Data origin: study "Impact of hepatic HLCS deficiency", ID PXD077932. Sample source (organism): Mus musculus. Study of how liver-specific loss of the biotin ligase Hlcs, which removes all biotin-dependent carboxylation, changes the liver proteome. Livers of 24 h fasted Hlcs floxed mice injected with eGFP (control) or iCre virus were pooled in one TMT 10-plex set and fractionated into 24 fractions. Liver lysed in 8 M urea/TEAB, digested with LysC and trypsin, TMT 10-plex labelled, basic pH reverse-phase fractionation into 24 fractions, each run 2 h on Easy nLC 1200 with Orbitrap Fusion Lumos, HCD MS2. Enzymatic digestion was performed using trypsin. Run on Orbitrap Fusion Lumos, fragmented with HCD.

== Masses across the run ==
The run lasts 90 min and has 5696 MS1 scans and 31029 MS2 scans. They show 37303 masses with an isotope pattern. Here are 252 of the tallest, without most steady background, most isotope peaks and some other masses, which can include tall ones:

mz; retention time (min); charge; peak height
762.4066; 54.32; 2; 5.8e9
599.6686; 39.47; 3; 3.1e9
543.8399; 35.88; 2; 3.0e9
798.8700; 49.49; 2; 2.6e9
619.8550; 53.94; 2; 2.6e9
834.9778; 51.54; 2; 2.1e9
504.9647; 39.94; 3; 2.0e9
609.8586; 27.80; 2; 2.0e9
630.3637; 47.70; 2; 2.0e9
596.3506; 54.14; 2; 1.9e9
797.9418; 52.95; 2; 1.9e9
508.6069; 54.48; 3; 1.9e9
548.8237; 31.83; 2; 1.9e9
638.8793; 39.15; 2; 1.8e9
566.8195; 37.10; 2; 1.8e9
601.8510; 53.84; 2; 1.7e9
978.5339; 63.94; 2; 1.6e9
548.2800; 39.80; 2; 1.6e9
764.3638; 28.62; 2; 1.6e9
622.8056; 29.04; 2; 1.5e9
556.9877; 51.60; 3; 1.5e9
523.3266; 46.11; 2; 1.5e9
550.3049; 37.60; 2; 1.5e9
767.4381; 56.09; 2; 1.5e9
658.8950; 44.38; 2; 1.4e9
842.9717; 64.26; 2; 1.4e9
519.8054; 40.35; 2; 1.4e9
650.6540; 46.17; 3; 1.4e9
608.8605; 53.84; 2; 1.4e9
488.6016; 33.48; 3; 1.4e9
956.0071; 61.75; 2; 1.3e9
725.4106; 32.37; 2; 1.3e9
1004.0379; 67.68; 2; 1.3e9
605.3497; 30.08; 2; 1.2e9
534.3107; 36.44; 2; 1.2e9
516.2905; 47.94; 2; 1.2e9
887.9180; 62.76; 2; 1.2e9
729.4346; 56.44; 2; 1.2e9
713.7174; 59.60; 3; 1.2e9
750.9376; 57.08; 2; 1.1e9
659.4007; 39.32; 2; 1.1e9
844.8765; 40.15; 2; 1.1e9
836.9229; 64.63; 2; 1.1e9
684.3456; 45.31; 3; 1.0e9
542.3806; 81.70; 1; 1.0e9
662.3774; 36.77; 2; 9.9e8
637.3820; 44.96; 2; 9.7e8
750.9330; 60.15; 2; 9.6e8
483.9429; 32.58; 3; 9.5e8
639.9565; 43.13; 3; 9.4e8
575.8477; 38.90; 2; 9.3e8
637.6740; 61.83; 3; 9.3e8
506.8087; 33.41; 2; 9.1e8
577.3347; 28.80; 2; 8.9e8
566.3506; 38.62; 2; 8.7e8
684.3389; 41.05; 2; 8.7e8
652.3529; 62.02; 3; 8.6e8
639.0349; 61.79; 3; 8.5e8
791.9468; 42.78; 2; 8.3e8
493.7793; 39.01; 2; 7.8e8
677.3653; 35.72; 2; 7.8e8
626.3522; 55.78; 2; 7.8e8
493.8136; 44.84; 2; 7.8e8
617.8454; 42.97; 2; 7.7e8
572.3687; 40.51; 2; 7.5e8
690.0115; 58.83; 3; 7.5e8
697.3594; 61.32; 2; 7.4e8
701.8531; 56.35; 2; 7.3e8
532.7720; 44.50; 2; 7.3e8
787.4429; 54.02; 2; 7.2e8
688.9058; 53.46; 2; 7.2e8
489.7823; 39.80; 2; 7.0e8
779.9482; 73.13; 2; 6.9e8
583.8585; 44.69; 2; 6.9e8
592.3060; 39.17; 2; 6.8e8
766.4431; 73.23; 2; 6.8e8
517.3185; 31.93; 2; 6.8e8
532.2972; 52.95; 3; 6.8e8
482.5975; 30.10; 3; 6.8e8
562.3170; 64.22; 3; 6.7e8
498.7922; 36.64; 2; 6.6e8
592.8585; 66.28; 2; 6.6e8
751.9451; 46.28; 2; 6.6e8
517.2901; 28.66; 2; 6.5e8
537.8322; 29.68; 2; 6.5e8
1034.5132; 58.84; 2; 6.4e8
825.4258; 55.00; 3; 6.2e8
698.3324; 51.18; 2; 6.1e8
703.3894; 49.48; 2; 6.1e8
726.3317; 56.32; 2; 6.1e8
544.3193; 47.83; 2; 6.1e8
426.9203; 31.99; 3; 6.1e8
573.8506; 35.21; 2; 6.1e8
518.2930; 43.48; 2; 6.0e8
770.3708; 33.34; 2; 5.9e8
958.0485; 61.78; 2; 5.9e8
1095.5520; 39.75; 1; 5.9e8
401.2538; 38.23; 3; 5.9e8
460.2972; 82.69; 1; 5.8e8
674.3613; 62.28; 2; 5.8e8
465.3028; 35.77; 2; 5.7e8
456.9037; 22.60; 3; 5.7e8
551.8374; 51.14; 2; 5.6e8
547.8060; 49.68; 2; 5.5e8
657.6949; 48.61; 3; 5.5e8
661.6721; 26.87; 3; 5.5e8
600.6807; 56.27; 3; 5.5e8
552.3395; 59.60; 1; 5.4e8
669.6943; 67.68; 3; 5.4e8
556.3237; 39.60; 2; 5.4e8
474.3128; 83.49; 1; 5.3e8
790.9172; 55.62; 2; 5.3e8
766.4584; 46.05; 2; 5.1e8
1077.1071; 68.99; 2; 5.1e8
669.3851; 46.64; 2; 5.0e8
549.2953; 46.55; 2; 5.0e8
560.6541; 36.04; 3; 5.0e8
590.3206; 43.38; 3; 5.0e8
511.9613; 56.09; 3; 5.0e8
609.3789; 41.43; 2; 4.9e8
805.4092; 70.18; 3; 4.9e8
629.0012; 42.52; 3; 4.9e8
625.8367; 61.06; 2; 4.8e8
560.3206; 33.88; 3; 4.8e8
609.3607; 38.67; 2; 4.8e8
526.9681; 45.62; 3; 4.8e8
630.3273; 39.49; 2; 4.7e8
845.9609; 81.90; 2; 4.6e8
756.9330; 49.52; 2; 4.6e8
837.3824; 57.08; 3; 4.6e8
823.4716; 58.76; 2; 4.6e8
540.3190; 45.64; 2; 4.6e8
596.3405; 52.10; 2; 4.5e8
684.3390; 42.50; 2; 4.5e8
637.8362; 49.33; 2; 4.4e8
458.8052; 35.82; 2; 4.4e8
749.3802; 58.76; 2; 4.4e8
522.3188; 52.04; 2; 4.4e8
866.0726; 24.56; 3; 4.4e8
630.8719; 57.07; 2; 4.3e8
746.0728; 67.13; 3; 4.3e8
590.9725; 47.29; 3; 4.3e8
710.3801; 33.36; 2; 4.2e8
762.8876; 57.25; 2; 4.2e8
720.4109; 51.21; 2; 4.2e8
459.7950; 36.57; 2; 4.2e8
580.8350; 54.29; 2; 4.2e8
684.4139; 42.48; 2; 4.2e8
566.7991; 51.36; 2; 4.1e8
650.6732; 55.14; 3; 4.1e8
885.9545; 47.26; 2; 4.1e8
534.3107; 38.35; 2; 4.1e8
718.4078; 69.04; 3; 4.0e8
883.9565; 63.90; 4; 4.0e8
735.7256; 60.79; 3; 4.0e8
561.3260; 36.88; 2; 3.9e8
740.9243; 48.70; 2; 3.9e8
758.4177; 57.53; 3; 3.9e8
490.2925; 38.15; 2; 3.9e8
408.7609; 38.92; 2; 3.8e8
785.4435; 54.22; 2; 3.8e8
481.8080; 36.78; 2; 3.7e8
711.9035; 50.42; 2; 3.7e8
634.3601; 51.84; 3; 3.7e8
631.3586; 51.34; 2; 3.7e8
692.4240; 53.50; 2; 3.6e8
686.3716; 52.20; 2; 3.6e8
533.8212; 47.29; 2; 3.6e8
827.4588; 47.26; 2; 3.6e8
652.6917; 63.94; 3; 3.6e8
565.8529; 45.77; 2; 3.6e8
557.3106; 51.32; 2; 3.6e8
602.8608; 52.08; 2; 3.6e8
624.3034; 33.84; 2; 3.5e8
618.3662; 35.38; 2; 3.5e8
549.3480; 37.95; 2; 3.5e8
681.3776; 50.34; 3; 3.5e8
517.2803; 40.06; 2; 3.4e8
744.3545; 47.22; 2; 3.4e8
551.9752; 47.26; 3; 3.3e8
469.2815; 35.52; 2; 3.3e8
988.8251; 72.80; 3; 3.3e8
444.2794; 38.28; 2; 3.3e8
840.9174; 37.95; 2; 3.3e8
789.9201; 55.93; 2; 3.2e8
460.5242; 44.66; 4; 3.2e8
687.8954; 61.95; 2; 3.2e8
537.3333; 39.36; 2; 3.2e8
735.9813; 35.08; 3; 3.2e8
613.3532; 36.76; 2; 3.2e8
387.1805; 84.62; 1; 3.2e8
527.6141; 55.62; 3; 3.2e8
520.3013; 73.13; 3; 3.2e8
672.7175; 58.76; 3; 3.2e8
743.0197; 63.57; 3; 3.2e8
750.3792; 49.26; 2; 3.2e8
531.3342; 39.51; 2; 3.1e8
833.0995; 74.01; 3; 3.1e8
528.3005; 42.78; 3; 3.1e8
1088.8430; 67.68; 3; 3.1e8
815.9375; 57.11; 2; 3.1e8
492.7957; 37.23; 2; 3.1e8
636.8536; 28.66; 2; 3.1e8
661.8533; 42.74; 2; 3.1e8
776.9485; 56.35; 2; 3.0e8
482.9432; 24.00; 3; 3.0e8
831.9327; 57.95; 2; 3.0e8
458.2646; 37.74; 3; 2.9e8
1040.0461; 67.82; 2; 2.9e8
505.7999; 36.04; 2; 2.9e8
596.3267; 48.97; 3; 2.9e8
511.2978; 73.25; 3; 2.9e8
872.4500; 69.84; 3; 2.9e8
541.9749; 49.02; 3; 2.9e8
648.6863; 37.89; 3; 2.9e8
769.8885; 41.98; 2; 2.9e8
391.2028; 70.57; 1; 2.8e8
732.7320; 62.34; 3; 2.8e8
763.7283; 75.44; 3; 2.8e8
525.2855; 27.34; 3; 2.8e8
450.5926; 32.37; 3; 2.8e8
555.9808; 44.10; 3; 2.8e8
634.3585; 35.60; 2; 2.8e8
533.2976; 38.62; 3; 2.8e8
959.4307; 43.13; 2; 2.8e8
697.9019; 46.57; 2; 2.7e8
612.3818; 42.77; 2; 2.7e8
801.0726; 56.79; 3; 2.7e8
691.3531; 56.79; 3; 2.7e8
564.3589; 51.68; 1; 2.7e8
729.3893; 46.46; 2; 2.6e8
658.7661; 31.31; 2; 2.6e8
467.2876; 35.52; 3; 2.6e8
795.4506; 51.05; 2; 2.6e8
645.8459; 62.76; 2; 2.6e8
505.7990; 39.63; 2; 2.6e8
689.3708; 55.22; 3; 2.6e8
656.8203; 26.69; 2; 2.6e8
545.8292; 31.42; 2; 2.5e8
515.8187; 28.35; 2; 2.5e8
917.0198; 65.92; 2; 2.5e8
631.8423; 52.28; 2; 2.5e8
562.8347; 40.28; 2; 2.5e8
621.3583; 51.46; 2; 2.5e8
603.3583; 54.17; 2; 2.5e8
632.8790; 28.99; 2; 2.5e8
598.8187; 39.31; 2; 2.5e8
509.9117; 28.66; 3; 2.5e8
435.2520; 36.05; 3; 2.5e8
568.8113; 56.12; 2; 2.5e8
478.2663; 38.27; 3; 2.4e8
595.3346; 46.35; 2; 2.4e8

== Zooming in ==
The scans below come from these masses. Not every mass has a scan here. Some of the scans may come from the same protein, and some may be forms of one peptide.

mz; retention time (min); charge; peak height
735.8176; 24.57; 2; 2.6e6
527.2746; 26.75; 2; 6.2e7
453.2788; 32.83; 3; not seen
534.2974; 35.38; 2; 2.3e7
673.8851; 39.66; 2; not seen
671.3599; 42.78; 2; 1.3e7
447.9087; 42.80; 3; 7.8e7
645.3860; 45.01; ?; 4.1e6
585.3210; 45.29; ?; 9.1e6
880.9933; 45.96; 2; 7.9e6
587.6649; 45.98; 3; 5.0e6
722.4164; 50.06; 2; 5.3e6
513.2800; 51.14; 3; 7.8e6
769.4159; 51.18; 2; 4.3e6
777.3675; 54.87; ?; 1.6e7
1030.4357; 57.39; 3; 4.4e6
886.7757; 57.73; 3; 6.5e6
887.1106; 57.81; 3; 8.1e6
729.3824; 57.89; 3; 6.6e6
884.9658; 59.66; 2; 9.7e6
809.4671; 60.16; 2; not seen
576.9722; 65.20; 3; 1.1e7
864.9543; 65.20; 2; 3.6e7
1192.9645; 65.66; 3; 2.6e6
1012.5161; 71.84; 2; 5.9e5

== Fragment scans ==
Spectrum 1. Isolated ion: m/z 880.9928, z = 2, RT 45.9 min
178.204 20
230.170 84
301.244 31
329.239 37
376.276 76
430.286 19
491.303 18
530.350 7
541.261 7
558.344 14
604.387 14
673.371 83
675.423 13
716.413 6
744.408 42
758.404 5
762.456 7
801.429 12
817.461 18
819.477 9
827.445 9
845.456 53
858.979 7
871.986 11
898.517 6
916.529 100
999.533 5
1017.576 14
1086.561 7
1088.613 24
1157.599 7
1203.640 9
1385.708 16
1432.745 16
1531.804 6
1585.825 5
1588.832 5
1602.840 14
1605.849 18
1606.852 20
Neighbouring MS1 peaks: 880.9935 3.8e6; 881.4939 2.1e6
Call: [TMT6plex]-VTQDATPGSALDK[TMT6plex]
Est. probability: 99%
Protein: Hydroxymethylglutaryl-CoA synthase, cytoplasmic (Hmgcs1, Q8JZK9)
Matched peaks:
y7	916.529
cleaved tag	230.170
b4	673.371
y1	376.276
b6	845.456
b5	744.408
b1	329.239
a1	301.244
y9	1088.613
b2	430.286
a6	817.461
y2	491.303
b12	1385.708
y12	1432.745
y8	1017.576
b3	558.344
y3	604.387
y4	675.423
precursor-18^2	871.986
y10	1203.640
y6	819.477
b6-18	827.445
b9	1086.561
y5	762.456
b10	1157.599
internal-PGSALD	541.261
a3	530.350
a5	716.413
y7-18	898.517
b8	999.533

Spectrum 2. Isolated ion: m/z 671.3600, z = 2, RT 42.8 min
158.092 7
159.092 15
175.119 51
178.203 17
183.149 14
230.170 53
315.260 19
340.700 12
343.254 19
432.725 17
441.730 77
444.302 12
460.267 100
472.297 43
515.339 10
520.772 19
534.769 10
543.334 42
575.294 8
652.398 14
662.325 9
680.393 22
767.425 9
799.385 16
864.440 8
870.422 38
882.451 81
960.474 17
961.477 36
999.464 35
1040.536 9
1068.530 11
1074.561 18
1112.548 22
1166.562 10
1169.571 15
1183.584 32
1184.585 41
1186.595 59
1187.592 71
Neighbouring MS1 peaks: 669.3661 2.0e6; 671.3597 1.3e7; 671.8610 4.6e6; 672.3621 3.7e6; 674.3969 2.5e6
Call: [TMT6plex]-LEAHSDWVR
Est. probability: 99%
Protein: Protein SEC13 homolog (Sec13, Q9D1M0)
Matched peaks:
y3	460.267
b6	882.451
b6^2	441.730
cleaved tag	230.170
y1	175.119
b2	472.297
b3	543.334
y7	870.422
y8	999.464
b4	680.393
b1	343.254
a1	315.260
b6-18^2	432.725
y6	799.385
W immonium	159.092
a4	652.398
b4^2	340.700
a2	444.302
b7	1068.530
b7^2	534.769
a3	515.339
y5	662.325
a7	1040.536
b5	767.425
y4	575.294
b6-18	864.440
y1-17	158.092

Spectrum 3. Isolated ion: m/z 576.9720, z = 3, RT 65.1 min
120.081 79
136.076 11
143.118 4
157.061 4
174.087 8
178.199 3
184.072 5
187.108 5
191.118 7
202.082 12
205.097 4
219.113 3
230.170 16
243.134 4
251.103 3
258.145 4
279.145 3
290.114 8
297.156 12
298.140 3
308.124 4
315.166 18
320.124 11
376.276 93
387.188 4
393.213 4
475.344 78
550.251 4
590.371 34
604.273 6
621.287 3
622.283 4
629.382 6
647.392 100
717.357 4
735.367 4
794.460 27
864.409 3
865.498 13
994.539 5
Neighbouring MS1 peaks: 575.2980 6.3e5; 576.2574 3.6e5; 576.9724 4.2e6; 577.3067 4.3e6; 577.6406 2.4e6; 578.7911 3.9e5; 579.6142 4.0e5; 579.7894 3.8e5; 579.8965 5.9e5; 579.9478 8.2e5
Call: NSIYSGLEAFGDVK[TMT6plex]
Est. probability: 99%
Protein: Hydroxymethylglutaryl-CoA synthase, cytoplasmic (Hmgcs1, Q8JZK9)
Matched peaks:
y4	647.392
y1	376.276
F immonium	120.081
y2	475.344
y3	590.371
y5	794.460
b3	315.166
cleaved tag	230.170
y6	865.498
b3-18	297.156
b2	202.082
internal-FGD	320.124
Y immonium	136.076
a2	174.087
internal-YSG-18	290.114
internal-AF-28	191.118
b6-18	604.273
y4-18	629.382
b2-18	184.072
y7	994.539
internal-YSG	308.124
b6	622.283
internal-SGL	258.145
internal-FG	205.097
internal-SGLE	387.188
b7-18	717.357
internal-LE	243.134
b7	735.367
b3-17	298.140
internal-AF	219.113
b8	864.409
internal-YS	251.103

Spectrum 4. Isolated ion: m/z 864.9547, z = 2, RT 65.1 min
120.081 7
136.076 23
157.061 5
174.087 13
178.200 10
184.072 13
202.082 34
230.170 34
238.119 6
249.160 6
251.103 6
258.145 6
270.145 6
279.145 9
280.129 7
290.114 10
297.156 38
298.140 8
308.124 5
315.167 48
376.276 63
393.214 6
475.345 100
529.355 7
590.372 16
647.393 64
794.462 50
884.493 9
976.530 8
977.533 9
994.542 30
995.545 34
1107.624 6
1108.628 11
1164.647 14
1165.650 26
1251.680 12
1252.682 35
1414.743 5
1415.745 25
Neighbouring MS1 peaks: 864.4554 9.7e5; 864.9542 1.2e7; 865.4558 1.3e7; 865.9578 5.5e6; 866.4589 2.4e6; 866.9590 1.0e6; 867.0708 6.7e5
Same neutral mass as scan 3, in a different charge state and at about the same time. Recurring here: that scan's b2, b3, y1, y2, y3, y4, y5 and y7.
Call: NSIYSGLEAFGDVK[TMT6plex]
Est. probability: 99%
Protein: Hydroxymethylglutaryl-CoA synthase, cytoplasmic (Hmgcs1, Q8JZK9)
Matched peaks:
y2	475.345
y4	647.393
y1	376.276
y5	794.462
b3	315.167
b3-18	297.156
y7 isotope	995.545
cleaved tag	230.170
b2	202.082
y7	994.542
Y immonium	136.076
y3	590.372
y9	1164.647
a2	174.087
b2-18	184.072
y10	1251.680
internal-YSG-18	290.114
b3-17	298.140
y7-18	976.530
F immonium	120.081
y8	1107.624
internal-YS	251.103
internal-SGL	258.145
internal-YSG	308.124
y11	1414.743

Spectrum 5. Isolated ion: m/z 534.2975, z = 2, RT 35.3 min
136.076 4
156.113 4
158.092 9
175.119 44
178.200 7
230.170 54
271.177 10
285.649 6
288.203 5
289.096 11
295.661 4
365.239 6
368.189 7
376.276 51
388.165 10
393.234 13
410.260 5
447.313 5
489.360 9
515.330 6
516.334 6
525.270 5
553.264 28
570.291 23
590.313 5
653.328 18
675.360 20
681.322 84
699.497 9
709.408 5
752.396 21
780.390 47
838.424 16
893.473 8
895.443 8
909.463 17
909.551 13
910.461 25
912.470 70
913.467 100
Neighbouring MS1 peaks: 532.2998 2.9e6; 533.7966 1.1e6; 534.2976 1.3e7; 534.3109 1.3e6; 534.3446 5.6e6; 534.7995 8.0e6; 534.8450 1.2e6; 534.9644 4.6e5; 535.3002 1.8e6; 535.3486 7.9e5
Call: [TMT6plex]-YC[Carbamidomethyl]AGVLR
Est. probability: 40%
Other candidates: [TMT6plex]-YC[Carbamidomethyl]AGLVR [30%]; [TMT6plex]-AC[Carbamidomethyl]YGVLR [5%]; something unlisted [25%]
Matched peaks (top candidate):
b4	681.322
cleaved tag	230.170
b5	780.390
y1	175.119
b2	553.264
a5	752.396
y6	675.360
a4	653.328
b1	393.234
internal-C[Carbamidomethyl]AG	289.096
internal-C[Carbamidomethyl]AGV	388.165
y2-17	271.177
y1-17	158.092
b6	893.473
a1	365.239
y5	515.330
y2	288.203
a2	525.270
Y immonium	136.076

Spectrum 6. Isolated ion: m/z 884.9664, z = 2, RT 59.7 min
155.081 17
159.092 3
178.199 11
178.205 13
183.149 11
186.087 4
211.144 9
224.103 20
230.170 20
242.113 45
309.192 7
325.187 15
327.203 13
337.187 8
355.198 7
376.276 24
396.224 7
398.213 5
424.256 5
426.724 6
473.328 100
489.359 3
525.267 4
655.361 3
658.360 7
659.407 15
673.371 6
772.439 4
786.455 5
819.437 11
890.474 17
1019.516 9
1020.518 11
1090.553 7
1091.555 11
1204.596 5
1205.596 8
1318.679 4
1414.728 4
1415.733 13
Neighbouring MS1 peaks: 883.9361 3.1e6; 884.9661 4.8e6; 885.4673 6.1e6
Call: PGSLPLNAEAC[Carbamidomethyl]WPK[TMT6plex]
Est. probability: 99%
Protein: Hydroxymethylglutaryl-CoA synthase, cytoplasmic (Hmgcs1, Q8JZK9)
Matched peaks:
y2	473.328
b3	242.113
y1	376.276
b3-18	224.103
cleaved tag	230.170
b2	155.081
y5	890.474
internal-PLN	325.187
y3	659.407
a4	327.203
y4	819.437
y6 isotope	1020.518
internal-LP-28	183.149
y6	1019.516
internal-LP	211.144
b4-18	337.187
internal-PLNA	396.224
y7	1090.553
b4	355.198
y8	1204.596
y10	1414.728
internal-PLNAE	525.267
internal-NA	186.087
W immonium	159.092

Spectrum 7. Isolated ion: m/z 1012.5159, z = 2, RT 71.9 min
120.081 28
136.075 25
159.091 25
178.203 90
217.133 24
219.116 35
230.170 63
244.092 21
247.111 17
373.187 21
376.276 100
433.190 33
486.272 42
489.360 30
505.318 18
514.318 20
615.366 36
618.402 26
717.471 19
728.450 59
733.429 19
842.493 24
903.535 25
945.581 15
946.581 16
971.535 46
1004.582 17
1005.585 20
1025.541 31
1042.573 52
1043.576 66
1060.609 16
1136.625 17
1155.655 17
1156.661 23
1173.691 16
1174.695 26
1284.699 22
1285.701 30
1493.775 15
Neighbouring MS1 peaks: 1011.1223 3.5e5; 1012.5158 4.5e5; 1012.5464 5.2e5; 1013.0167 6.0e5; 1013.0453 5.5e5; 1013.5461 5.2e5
Call: M[Oxidation]VWVDLEMTGLDIEK[TMT6plex]
Est. probability: 98%
Protein: Oligoribonuclease, mitochondrial (Rexo2, Q9D8S4)
Matched peaks:
y1	376.276
cleaved tag	230.170
a2	219.116
b3	433.190
y3	618.402
y6	903.535
W immonium	159.091
y7 isotope	1005.585
y4	733.429
y2	505.318
b2	247.111
y7	1004.582

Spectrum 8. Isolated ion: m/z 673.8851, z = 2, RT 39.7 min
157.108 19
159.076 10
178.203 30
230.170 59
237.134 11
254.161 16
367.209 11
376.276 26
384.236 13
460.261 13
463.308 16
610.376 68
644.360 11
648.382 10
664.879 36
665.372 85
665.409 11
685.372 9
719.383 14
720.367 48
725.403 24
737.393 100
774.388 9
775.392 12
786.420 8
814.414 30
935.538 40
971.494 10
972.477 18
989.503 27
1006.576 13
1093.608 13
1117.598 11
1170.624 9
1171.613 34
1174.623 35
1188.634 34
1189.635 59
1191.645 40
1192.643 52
Call: RPSAPIDFSK[TMT6plex]
Est. probability: 99%
Protein: LRP chaperone MESD (Mesd, Q9ERE7)
Matched peaks:
b7	737.393
precursor-17^2	665.372
y3	610.376
cleaved tag	230.170
b7-17	720.367
y6	935.538
precursor-18^2	664.879
y1	376.276
y4	725.403
b2	254.161
y2	463.308
b7-18	719.383
y7	1006.576
y8	1093.608
b2-17	237.134
b9	971.494
internal-SA	159.076

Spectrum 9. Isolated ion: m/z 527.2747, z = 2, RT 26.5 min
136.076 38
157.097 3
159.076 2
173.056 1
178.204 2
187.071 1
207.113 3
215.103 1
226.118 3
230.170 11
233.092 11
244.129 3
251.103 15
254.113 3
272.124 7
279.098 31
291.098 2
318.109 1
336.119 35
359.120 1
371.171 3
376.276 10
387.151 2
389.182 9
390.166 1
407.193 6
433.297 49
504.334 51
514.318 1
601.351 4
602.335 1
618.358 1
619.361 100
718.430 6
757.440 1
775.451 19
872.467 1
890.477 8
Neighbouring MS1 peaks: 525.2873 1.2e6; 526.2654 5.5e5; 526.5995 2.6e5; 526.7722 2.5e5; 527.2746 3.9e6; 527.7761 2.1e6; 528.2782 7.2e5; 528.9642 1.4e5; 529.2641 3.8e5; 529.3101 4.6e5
Call: YDGVDAGK[TMT6plex]
Est. probability: 99%
Protein: Hydroxymethylglutaryl-CoA synthase, cytoplasmic (Hmgcs1, Q8JZK9)
Matched peaks:
y4	619.361
y3	504.334
y2	433.297
Y immonium	136.076
b3	336.119
b2	279.098
y6	775.451
a2	251.103
cleaved tag	230.170
y1	376.276
y7	890.477
internal-DGV	272.124
y5	718.430
y4-18	601.351
internal-GV	157.097
internal-DGVD	387.151
internal-DA-28	159.076
y7-18	872.467
internal-DG	173.056
b3-18	318.109
internal-DA	187.071
y4-17	602.335
internal-VD	215.103
y6-18	757.440

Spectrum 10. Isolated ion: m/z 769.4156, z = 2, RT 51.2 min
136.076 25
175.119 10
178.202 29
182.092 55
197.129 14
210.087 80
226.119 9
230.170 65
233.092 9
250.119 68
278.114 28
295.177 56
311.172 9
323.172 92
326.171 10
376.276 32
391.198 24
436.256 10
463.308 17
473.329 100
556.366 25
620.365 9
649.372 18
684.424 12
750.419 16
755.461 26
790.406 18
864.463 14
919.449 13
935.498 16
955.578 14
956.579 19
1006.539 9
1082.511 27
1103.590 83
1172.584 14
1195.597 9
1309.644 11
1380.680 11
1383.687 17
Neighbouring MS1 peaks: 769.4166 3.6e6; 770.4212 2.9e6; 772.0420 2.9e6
Call: NYIQSLAQM[Oxidation]PK[TMT6plex]
Est. probability: 99%
Protein: Mitogen-activated protein kinase 14 (Mapk14, P47811)
Matched peaks:
y2	473.329
a2	250.119
cleaved tag	230.170
y1	376.276
b2	278.114
y5-64	755.461
Y immonium	136.076
y3-64	556.366
b3	391.198
b7	790.406
y7-64	955.578
y4-64	684.424
y3	620.365

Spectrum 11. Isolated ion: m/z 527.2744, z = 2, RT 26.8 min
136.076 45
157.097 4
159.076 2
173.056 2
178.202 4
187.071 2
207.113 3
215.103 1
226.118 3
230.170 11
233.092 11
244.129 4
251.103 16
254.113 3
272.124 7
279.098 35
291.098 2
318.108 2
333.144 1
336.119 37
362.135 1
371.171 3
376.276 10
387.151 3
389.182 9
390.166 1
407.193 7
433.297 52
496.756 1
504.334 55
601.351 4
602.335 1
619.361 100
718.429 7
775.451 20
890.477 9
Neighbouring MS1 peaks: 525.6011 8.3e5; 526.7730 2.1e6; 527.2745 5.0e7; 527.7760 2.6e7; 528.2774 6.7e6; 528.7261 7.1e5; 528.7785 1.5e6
The same precursor as scan 9 and at about the same time. The peaks in common include that scan's b3, y1, y2, y3, y4, y5, y6 and y7.
Call: YDGVDAGK[TMT6plex]
Est. probability: 99%
Protein: Hydroxymethylglutaryl-CoA synthase, cytoplasmic (Hmgcs1, Q8JZK9)
Matched peaks:
y4	619.361
y3	504.334
y2	433.297
Y immonium	136.076
b3	336.119
b2	279.098
y6	775.451
a2	251.103
cleaved tag	230.170
y1	376.276
y7	890.477
internal-DGV	272.124
y5	718.429
y4-18	601.351
internal-GV	157.097
internal-DGVD	387.151
internal-DA-28	159.076
internal-DG	173.056
b3-18	318.108
internal-DA	187.071
internal-VD	215.103
y4-17	602.335

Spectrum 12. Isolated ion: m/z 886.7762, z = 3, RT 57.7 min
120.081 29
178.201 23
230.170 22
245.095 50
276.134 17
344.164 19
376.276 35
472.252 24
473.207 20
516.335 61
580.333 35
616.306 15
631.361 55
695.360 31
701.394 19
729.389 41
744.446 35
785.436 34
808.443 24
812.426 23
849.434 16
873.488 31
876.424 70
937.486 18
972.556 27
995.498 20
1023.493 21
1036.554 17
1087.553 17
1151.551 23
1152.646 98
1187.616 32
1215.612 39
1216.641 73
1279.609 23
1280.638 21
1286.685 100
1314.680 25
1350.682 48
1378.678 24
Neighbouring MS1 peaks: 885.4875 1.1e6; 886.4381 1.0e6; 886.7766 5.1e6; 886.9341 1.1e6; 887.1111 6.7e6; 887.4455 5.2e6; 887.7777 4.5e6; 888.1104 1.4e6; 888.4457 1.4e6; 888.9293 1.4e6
Call: [TMT6plex]-FVVSSSRQGQGSGQM[Oxidation]LWEC[Carbamidomethyl]LR isolated at M+1
Est. probability: 55%
Other candidates: something unlisted [45%]
Protein: N-acetylglutamate synthase, mitochondrial (Nags, Q8R4H7), if the peptide is right
Matched peaks:
y6	876.424
b9-18^2	580.333
F immonium	120.081
y8	1151.551
cleaved tag	230.170
y7	1023.493

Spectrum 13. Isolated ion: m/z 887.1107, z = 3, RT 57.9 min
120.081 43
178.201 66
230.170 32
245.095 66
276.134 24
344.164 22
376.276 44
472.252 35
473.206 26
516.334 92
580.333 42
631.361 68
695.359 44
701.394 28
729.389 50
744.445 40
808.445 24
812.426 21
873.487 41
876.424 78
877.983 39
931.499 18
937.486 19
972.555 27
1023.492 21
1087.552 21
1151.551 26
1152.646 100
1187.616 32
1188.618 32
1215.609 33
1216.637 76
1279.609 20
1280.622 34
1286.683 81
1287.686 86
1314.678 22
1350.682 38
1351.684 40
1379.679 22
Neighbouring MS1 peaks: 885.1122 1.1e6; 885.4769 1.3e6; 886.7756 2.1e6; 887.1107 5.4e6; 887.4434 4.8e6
Call: [TMT6plex]-FVVSSSRQGQGSGQM[Oxidation]LWEC[Carbamidomethyl]LR isolated at M+2
Est. probability: 50%
Other candidates: something unlisted [50%]
Protein: N-acetylglutamate synthase, mitochondrial (Nags, Q8R4H7), if the peptide is right
Matched peaks:
b10-18	1287.686
y6	876.424
F immonium	120.081
b9-18^2	580.333
cleaved tag	230.170
y8	1151.551
y7	1023.492

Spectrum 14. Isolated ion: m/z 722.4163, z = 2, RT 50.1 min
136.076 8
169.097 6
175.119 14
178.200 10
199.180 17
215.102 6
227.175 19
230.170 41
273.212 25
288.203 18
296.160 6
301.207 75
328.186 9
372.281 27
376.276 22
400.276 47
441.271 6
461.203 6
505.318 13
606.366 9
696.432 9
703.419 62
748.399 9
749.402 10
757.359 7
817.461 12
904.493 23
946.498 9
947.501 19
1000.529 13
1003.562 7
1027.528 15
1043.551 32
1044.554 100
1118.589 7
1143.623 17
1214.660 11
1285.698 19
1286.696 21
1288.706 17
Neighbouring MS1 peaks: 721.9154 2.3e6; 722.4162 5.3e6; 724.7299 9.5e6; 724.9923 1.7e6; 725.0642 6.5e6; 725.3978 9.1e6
Call: ILVDVSNPTEK[TMT6plex]
Est. probability: 99%
Protein: Metalloreductase STEAP3 (Steap3, Q8CI59)
Matched peaks:
y4	703.419
cleaved tag	230.170
y6	904.493
y1	376.276
b2	227.175
a2	199.180
y2	505.318
y5	817.461
internal-LVD	328.186
y3	606.366
y8	1118.589
y7	1003.562
b4	441.271

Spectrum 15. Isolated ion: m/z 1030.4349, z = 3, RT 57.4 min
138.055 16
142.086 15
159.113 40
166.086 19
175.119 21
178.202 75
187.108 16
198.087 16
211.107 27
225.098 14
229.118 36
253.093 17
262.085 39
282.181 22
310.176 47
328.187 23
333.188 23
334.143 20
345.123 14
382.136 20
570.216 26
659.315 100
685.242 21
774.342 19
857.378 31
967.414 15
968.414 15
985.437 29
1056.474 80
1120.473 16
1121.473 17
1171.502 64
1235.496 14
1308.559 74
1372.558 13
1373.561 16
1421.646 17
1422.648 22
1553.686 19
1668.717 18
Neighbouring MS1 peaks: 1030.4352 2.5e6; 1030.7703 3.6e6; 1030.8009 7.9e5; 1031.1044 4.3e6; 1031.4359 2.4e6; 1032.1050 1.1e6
Call: [Acetyl]-VSVMNTVDTSHEDM[Oxidation]IHDAQM[Oxidation]DYYGTR
Est. probability: 70%
Other candidates: [Acetyl]-VSVM[Oxidation]NTVDTSHEDMIHDAQM[Oxidation]DYYGTR [20%]
Protein: Protein SEC13 homolog (Sec13, Q9D1M0)
Matched peaks (top candidate):
y5	659.315
y9-64	1056.474
y11-64	1308.559
y10-64	1171.502
b3-18	310.176
b2	229.118
y7-64	857.378
y8-64	985.437
b2-18	211.107
b3	328.187
y3	333.188
y12-64 isotope	1422.648
y1	175.119
internal-HED	382.136
y6	774.342
y12-64	1421.646
y9 isotope	1121.473
y11 isotope	1373.561
y9	1120.473
b1	142.086
y10	1235.496
y11	1372.558

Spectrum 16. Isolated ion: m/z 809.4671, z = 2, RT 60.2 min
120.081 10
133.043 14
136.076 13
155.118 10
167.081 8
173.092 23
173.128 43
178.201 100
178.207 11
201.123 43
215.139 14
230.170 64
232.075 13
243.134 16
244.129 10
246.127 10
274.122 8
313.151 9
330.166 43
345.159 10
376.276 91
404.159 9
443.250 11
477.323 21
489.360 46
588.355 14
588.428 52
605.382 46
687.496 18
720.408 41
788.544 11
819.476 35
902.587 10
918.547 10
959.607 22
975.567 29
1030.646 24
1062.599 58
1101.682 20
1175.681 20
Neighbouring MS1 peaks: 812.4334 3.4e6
Call: TVELLSGVVDQTK[TMT6plex]
Est. probability: 99%
Protein: Electrogenic aspartate/glutamate antiporter SLC25A13, mitochondrial (Slc25a13, Q9QXX4)
Matched peaks:
y1	376.276
cleaved tag	230.170
y8	1062.599
y3	605.382
b3	330.166
a2	173.128
b2	201.123
y4	720.408
y5	819.476
y7	975.567
y2	477.323
y9	1175.681
internal-EL	243.134
internal-EL-28	215.139
b4	443.250
internal-SGV	244.129
y6	918.547

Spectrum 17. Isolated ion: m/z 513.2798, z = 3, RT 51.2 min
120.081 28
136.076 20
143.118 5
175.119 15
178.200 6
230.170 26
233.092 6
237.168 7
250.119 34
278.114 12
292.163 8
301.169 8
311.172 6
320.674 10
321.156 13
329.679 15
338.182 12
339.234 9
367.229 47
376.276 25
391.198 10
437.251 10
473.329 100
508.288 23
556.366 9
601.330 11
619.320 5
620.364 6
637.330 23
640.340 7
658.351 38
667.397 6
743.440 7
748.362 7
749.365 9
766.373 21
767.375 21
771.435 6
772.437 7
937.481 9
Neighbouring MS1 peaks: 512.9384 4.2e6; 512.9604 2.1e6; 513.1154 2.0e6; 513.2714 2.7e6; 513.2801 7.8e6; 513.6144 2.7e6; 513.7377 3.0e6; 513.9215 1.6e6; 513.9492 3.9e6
Same neutral mass as scan 10, at another charge and at about the same time. The peaks in common include that scan's b2, b3, y1, y2 and y3.
Call: NYIQSLAQM[Oxidation]PK[TMT6plex]
Est. probability: 99%
Protein: Mitogen-activated protein kinase 14 (Mapk14, P47811)
Matched peaks:
y2	473.329
a2	250.119
cleaved tag	230.170
y1	376.276
Y immonium	136.076
b2	278.114
b3	391.198
y3-64	556.366
y2^2	237.168
y3	620.364

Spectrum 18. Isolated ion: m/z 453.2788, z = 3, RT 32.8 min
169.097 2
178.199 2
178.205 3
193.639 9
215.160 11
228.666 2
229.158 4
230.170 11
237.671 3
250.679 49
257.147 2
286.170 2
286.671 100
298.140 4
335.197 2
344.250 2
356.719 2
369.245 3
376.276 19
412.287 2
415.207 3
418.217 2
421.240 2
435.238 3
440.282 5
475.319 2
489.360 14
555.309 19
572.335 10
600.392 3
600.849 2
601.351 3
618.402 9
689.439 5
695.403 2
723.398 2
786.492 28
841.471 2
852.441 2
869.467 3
Call: [TMT6plex]-RADPAELK[TMT6plex]
Est. probability: 99%
Protein: Electrogenic aspartate/glutamate antiporter SLC25A13, mitochondrial (Slc25a13, Q9QXX4)
Matched peaks:
b3^2	286.671
y5	786.492
y1	376.276
b3-17	555.309
y2	489.360
cleaved tag	230.170
b3	572.335
y3	618.402
b1^2	193.639
y4	689.439
b2-17	440.282
b2^2	229.158
internal-PAE	298.140
b6^2	435.238
y3-18	600.392
b6	869.467
internal-PA	169.097
b5-17	723.398
a6	841.471
b4^2	335.197
b6-17	852.441

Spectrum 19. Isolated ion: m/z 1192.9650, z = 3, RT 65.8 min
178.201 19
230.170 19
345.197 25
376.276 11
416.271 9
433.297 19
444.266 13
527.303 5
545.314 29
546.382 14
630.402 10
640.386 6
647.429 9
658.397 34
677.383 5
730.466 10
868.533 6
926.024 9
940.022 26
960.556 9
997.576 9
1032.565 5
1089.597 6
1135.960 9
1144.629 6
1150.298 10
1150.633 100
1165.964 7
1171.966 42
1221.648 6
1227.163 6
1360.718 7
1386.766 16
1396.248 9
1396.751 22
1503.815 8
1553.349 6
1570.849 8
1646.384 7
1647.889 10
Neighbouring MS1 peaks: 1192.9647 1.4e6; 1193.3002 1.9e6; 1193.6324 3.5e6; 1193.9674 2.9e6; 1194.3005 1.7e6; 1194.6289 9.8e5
Call: [TMT6plex]-DVTLPLEAERPLVTDM[Oxidation]TPSLETEM[Oxidation]TLGK[TMT6plex]
Est. probability: 90%
Protein: Microtubule-associated protein 4 (Map4, P27546)
Matched peaks:
b4	658.397
b3	545.314
b15^2	940.022
b1	345.197
cleaved tag	230.170
y2	433.297
y11-64	1386.766
y3	546.382
b2	444.266
y1	376.276
y4-17	630.402
y5-64	730.466
y4	647.429
y7-64	960.556
b7	997.576
a2	416.271
y8-64	1089.597
b4-18	640.386
b6	868.533
b3-18	527.303
b10^2	677.383

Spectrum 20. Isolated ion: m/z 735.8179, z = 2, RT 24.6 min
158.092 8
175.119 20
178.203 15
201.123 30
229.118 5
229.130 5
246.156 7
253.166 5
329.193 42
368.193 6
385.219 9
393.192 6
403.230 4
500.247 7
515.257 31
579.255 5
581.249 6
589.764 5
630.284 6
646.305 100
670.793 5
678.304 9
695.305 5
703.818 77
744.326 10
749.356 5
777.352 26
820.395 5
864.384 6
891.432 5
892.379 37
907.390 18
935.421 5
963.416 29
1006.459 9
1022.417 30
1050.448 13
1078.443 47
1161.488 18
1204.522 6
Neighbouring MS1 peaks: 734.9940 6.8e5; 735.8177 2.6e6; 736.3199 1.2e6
Call: DIRDYNDADM[Oxidation]AR
Est. probability: 99%
Protein: LRP chaperone MESD (Mesd, Q9ERE7)
Matched peaks:
y11-64^2	646.305
precursor-64^2	703.818
b9	1078.443
y3-64	329.193
b7	892.379
y5-64	515.257
a2	201.123
y9-64	1022.417
b8	963.416
b6	777.352
y1	175.119
y8-64	907.390
b10-64	1161.488
a9	1050.448
y7-64	744.326
y11^2	678.304
b3	385.219
y1-17	158.092
y2	246.156
b4	500.247
a7	864.384
b3-17	368.193
y3	393.192
y6-64	630.284
y2-17	229.130
y5	579.255
a8	935.421
a6	749.356
b2	229.118

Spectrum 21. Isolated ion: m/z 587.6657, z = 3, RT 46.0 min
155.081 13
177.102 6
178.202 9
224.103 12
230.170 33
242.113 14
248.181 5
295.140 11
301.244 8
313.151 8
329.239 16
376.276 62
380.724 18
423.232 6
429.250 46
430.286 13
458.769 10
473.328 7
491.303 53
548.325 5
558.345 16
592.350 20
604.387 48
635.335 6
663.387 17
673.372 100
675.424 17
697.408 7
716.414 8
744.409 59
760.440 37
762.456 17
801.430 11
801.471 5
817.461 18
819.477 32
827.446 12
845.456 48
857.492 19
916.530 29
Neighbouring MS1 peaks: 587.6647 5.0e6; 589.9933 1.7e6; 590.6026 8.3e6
The same neutral mass as scan 1, in a different charge state and at about the same time. Shared peaks include scan 1's b6, y1, y2, y3, y4, y5, y6 and y7.
Call: [TMT6plex]-VTQDATPGSALDK[TMT6plex]
Est. probability: 99%
Protein: Hydroxymethylglutaryl-CoA synthase, cytoplasmic (Hmgcs1, Q8JZK9)
Matched peaks:
b4	673.372
y1	376.276
b5	744.409
y2	491.303
y3	604.387
b6	845.456
cleaved tag	230.170
y6	819.477
y7	916.530
a6	817.461
y5	762.456
y4	675.424
b1	329.239
b3	558.345
internal-PGS	242.113
internal-PG	155.081
b2	430.286
b6-18	827.446
internal-PGS-18	224.103
y7^2	458.769
internal-PGSA	313.151
a5	716.414
a1	301.244
y6-18	801.471

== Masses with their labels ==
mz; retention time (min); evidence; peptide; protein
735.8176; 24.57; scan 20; DIRDYNDADM[Oxidation]AR; Mesd
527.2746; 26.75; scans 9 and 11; YDGVDAGK[TMT6plex]; Hmgcs1
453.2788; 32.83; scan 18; [TMT6plex]-RADPAELK[TMT6plex]; Slc25a13
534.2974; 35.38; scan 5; [TMT6plex]-YC[Carbamidomethyl]AGVLR (only a guess); -
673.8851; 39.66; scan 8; RPSAPIDFSK[TMT6plex]; Mesd
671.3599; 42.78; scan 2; [TMT6plex]-LEAHSDWVR; Sec13
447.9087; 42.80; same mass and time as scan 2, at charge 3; [TMT6plex]-LEAHSDWVR; Sec13
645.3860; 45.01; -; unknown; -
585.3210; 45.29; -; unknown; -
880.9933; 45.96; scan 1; [TMT6plex]-VTQDATPGSALDK[TMT6plex]; Hmgcs1
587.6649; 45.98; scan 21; [TMT6plex]-VTQDATPGSALDK[TMT6plex]; Hmgcs1
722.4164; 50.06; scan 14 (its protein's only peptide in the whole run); ILVDVSNPTEK[TMT6plex]; Steap3 (rests on one peptide)
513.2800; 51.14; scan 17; NYIQSLAQM[Oxidation]PK[TMT6plex]; Mapk14
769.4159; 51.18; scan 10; NYIQSLAQM[Oxidation]PK[TMT6plex]; Mapk14
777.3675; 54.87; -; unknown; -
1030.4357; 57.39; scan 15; [Acetyl]-VSVMNTVDTSHEDM[Oxidation]IHDAQM[Oxidation]DYYGTR (site uncertain); Sec13
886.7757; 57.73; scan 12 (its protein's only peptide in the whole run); [TMT6plex]-FVVSSSRQGQGSGQM[Oxidation]LWEC[Carbamidomethyl]LR isolated at M+1 (uncertain); Nags, if the peptide is right (rests on one peptide)
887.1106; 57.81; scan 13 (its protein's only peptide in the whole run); [TMT6plex]-FVVSSSRQGQGSGQM[Oxidation]LWEC[Carbamidomethyl]LR isolated at M+2 (uncertain); Nags, if the peptide is right (rests on one peptide)
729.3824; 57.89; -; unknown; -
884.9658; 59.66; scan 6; PGSLPLNAEAC[Carbamidomethyl]WPK[TMT6plex]; Hmgcs1
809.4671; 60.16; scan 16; TVELLSGVVDQTK[TMT6plex]; Slc25a13
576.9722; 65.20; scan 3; NSIYSGLEAFGDVK[TMT6plex]; Hmgcs1
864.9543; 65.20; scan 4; NSIYSGLEAFGDVK[TMT6plex]; Hmgcs1
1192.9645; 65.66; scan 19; [TMT6plex]-DVTLPLEAERPLVTDM[Oxidation]TPSLETEM[Oxidation]TLGK[TMT6plex]; Map4
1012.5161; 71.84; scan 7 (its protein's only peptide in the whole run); M[Oxidation]VWVDLEMTGLDIEK[TMT6plex]; Rexo2 (rests on one peptide)

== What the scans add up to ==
- Scans 1, 3, 4, 6, 9, 11 and 21: 4 peptides of Hydroxymethylglutaryl-CoA synthase, cytoplasmic (Hmgcs1, Q8JZK9). These scans cover residues 2-15, 39-46, 292-305 and 388-400 of its 520 residues.
- Scans 2 and 15: 2 peptides of Protein SEC13 homolog (Sec13, Q9D1M0). These scans cover residues 2-27 and 208-216 of its 322 residues.
- Scans 8 and 20: 2 peptides of LRP chaperone MESD (Mesd, Q9ERE7). These scans cover residues 45-56 and 77-86 of its 224 residues.
- Scans 16 and 18: 2 peptides of Electrogenic aspartate/glutamate antiporter SLC25A13, mitochondrial (Slc25a13, Q9QXX4). These scans cover residues 11-18 and 57-69 of its 676 residues.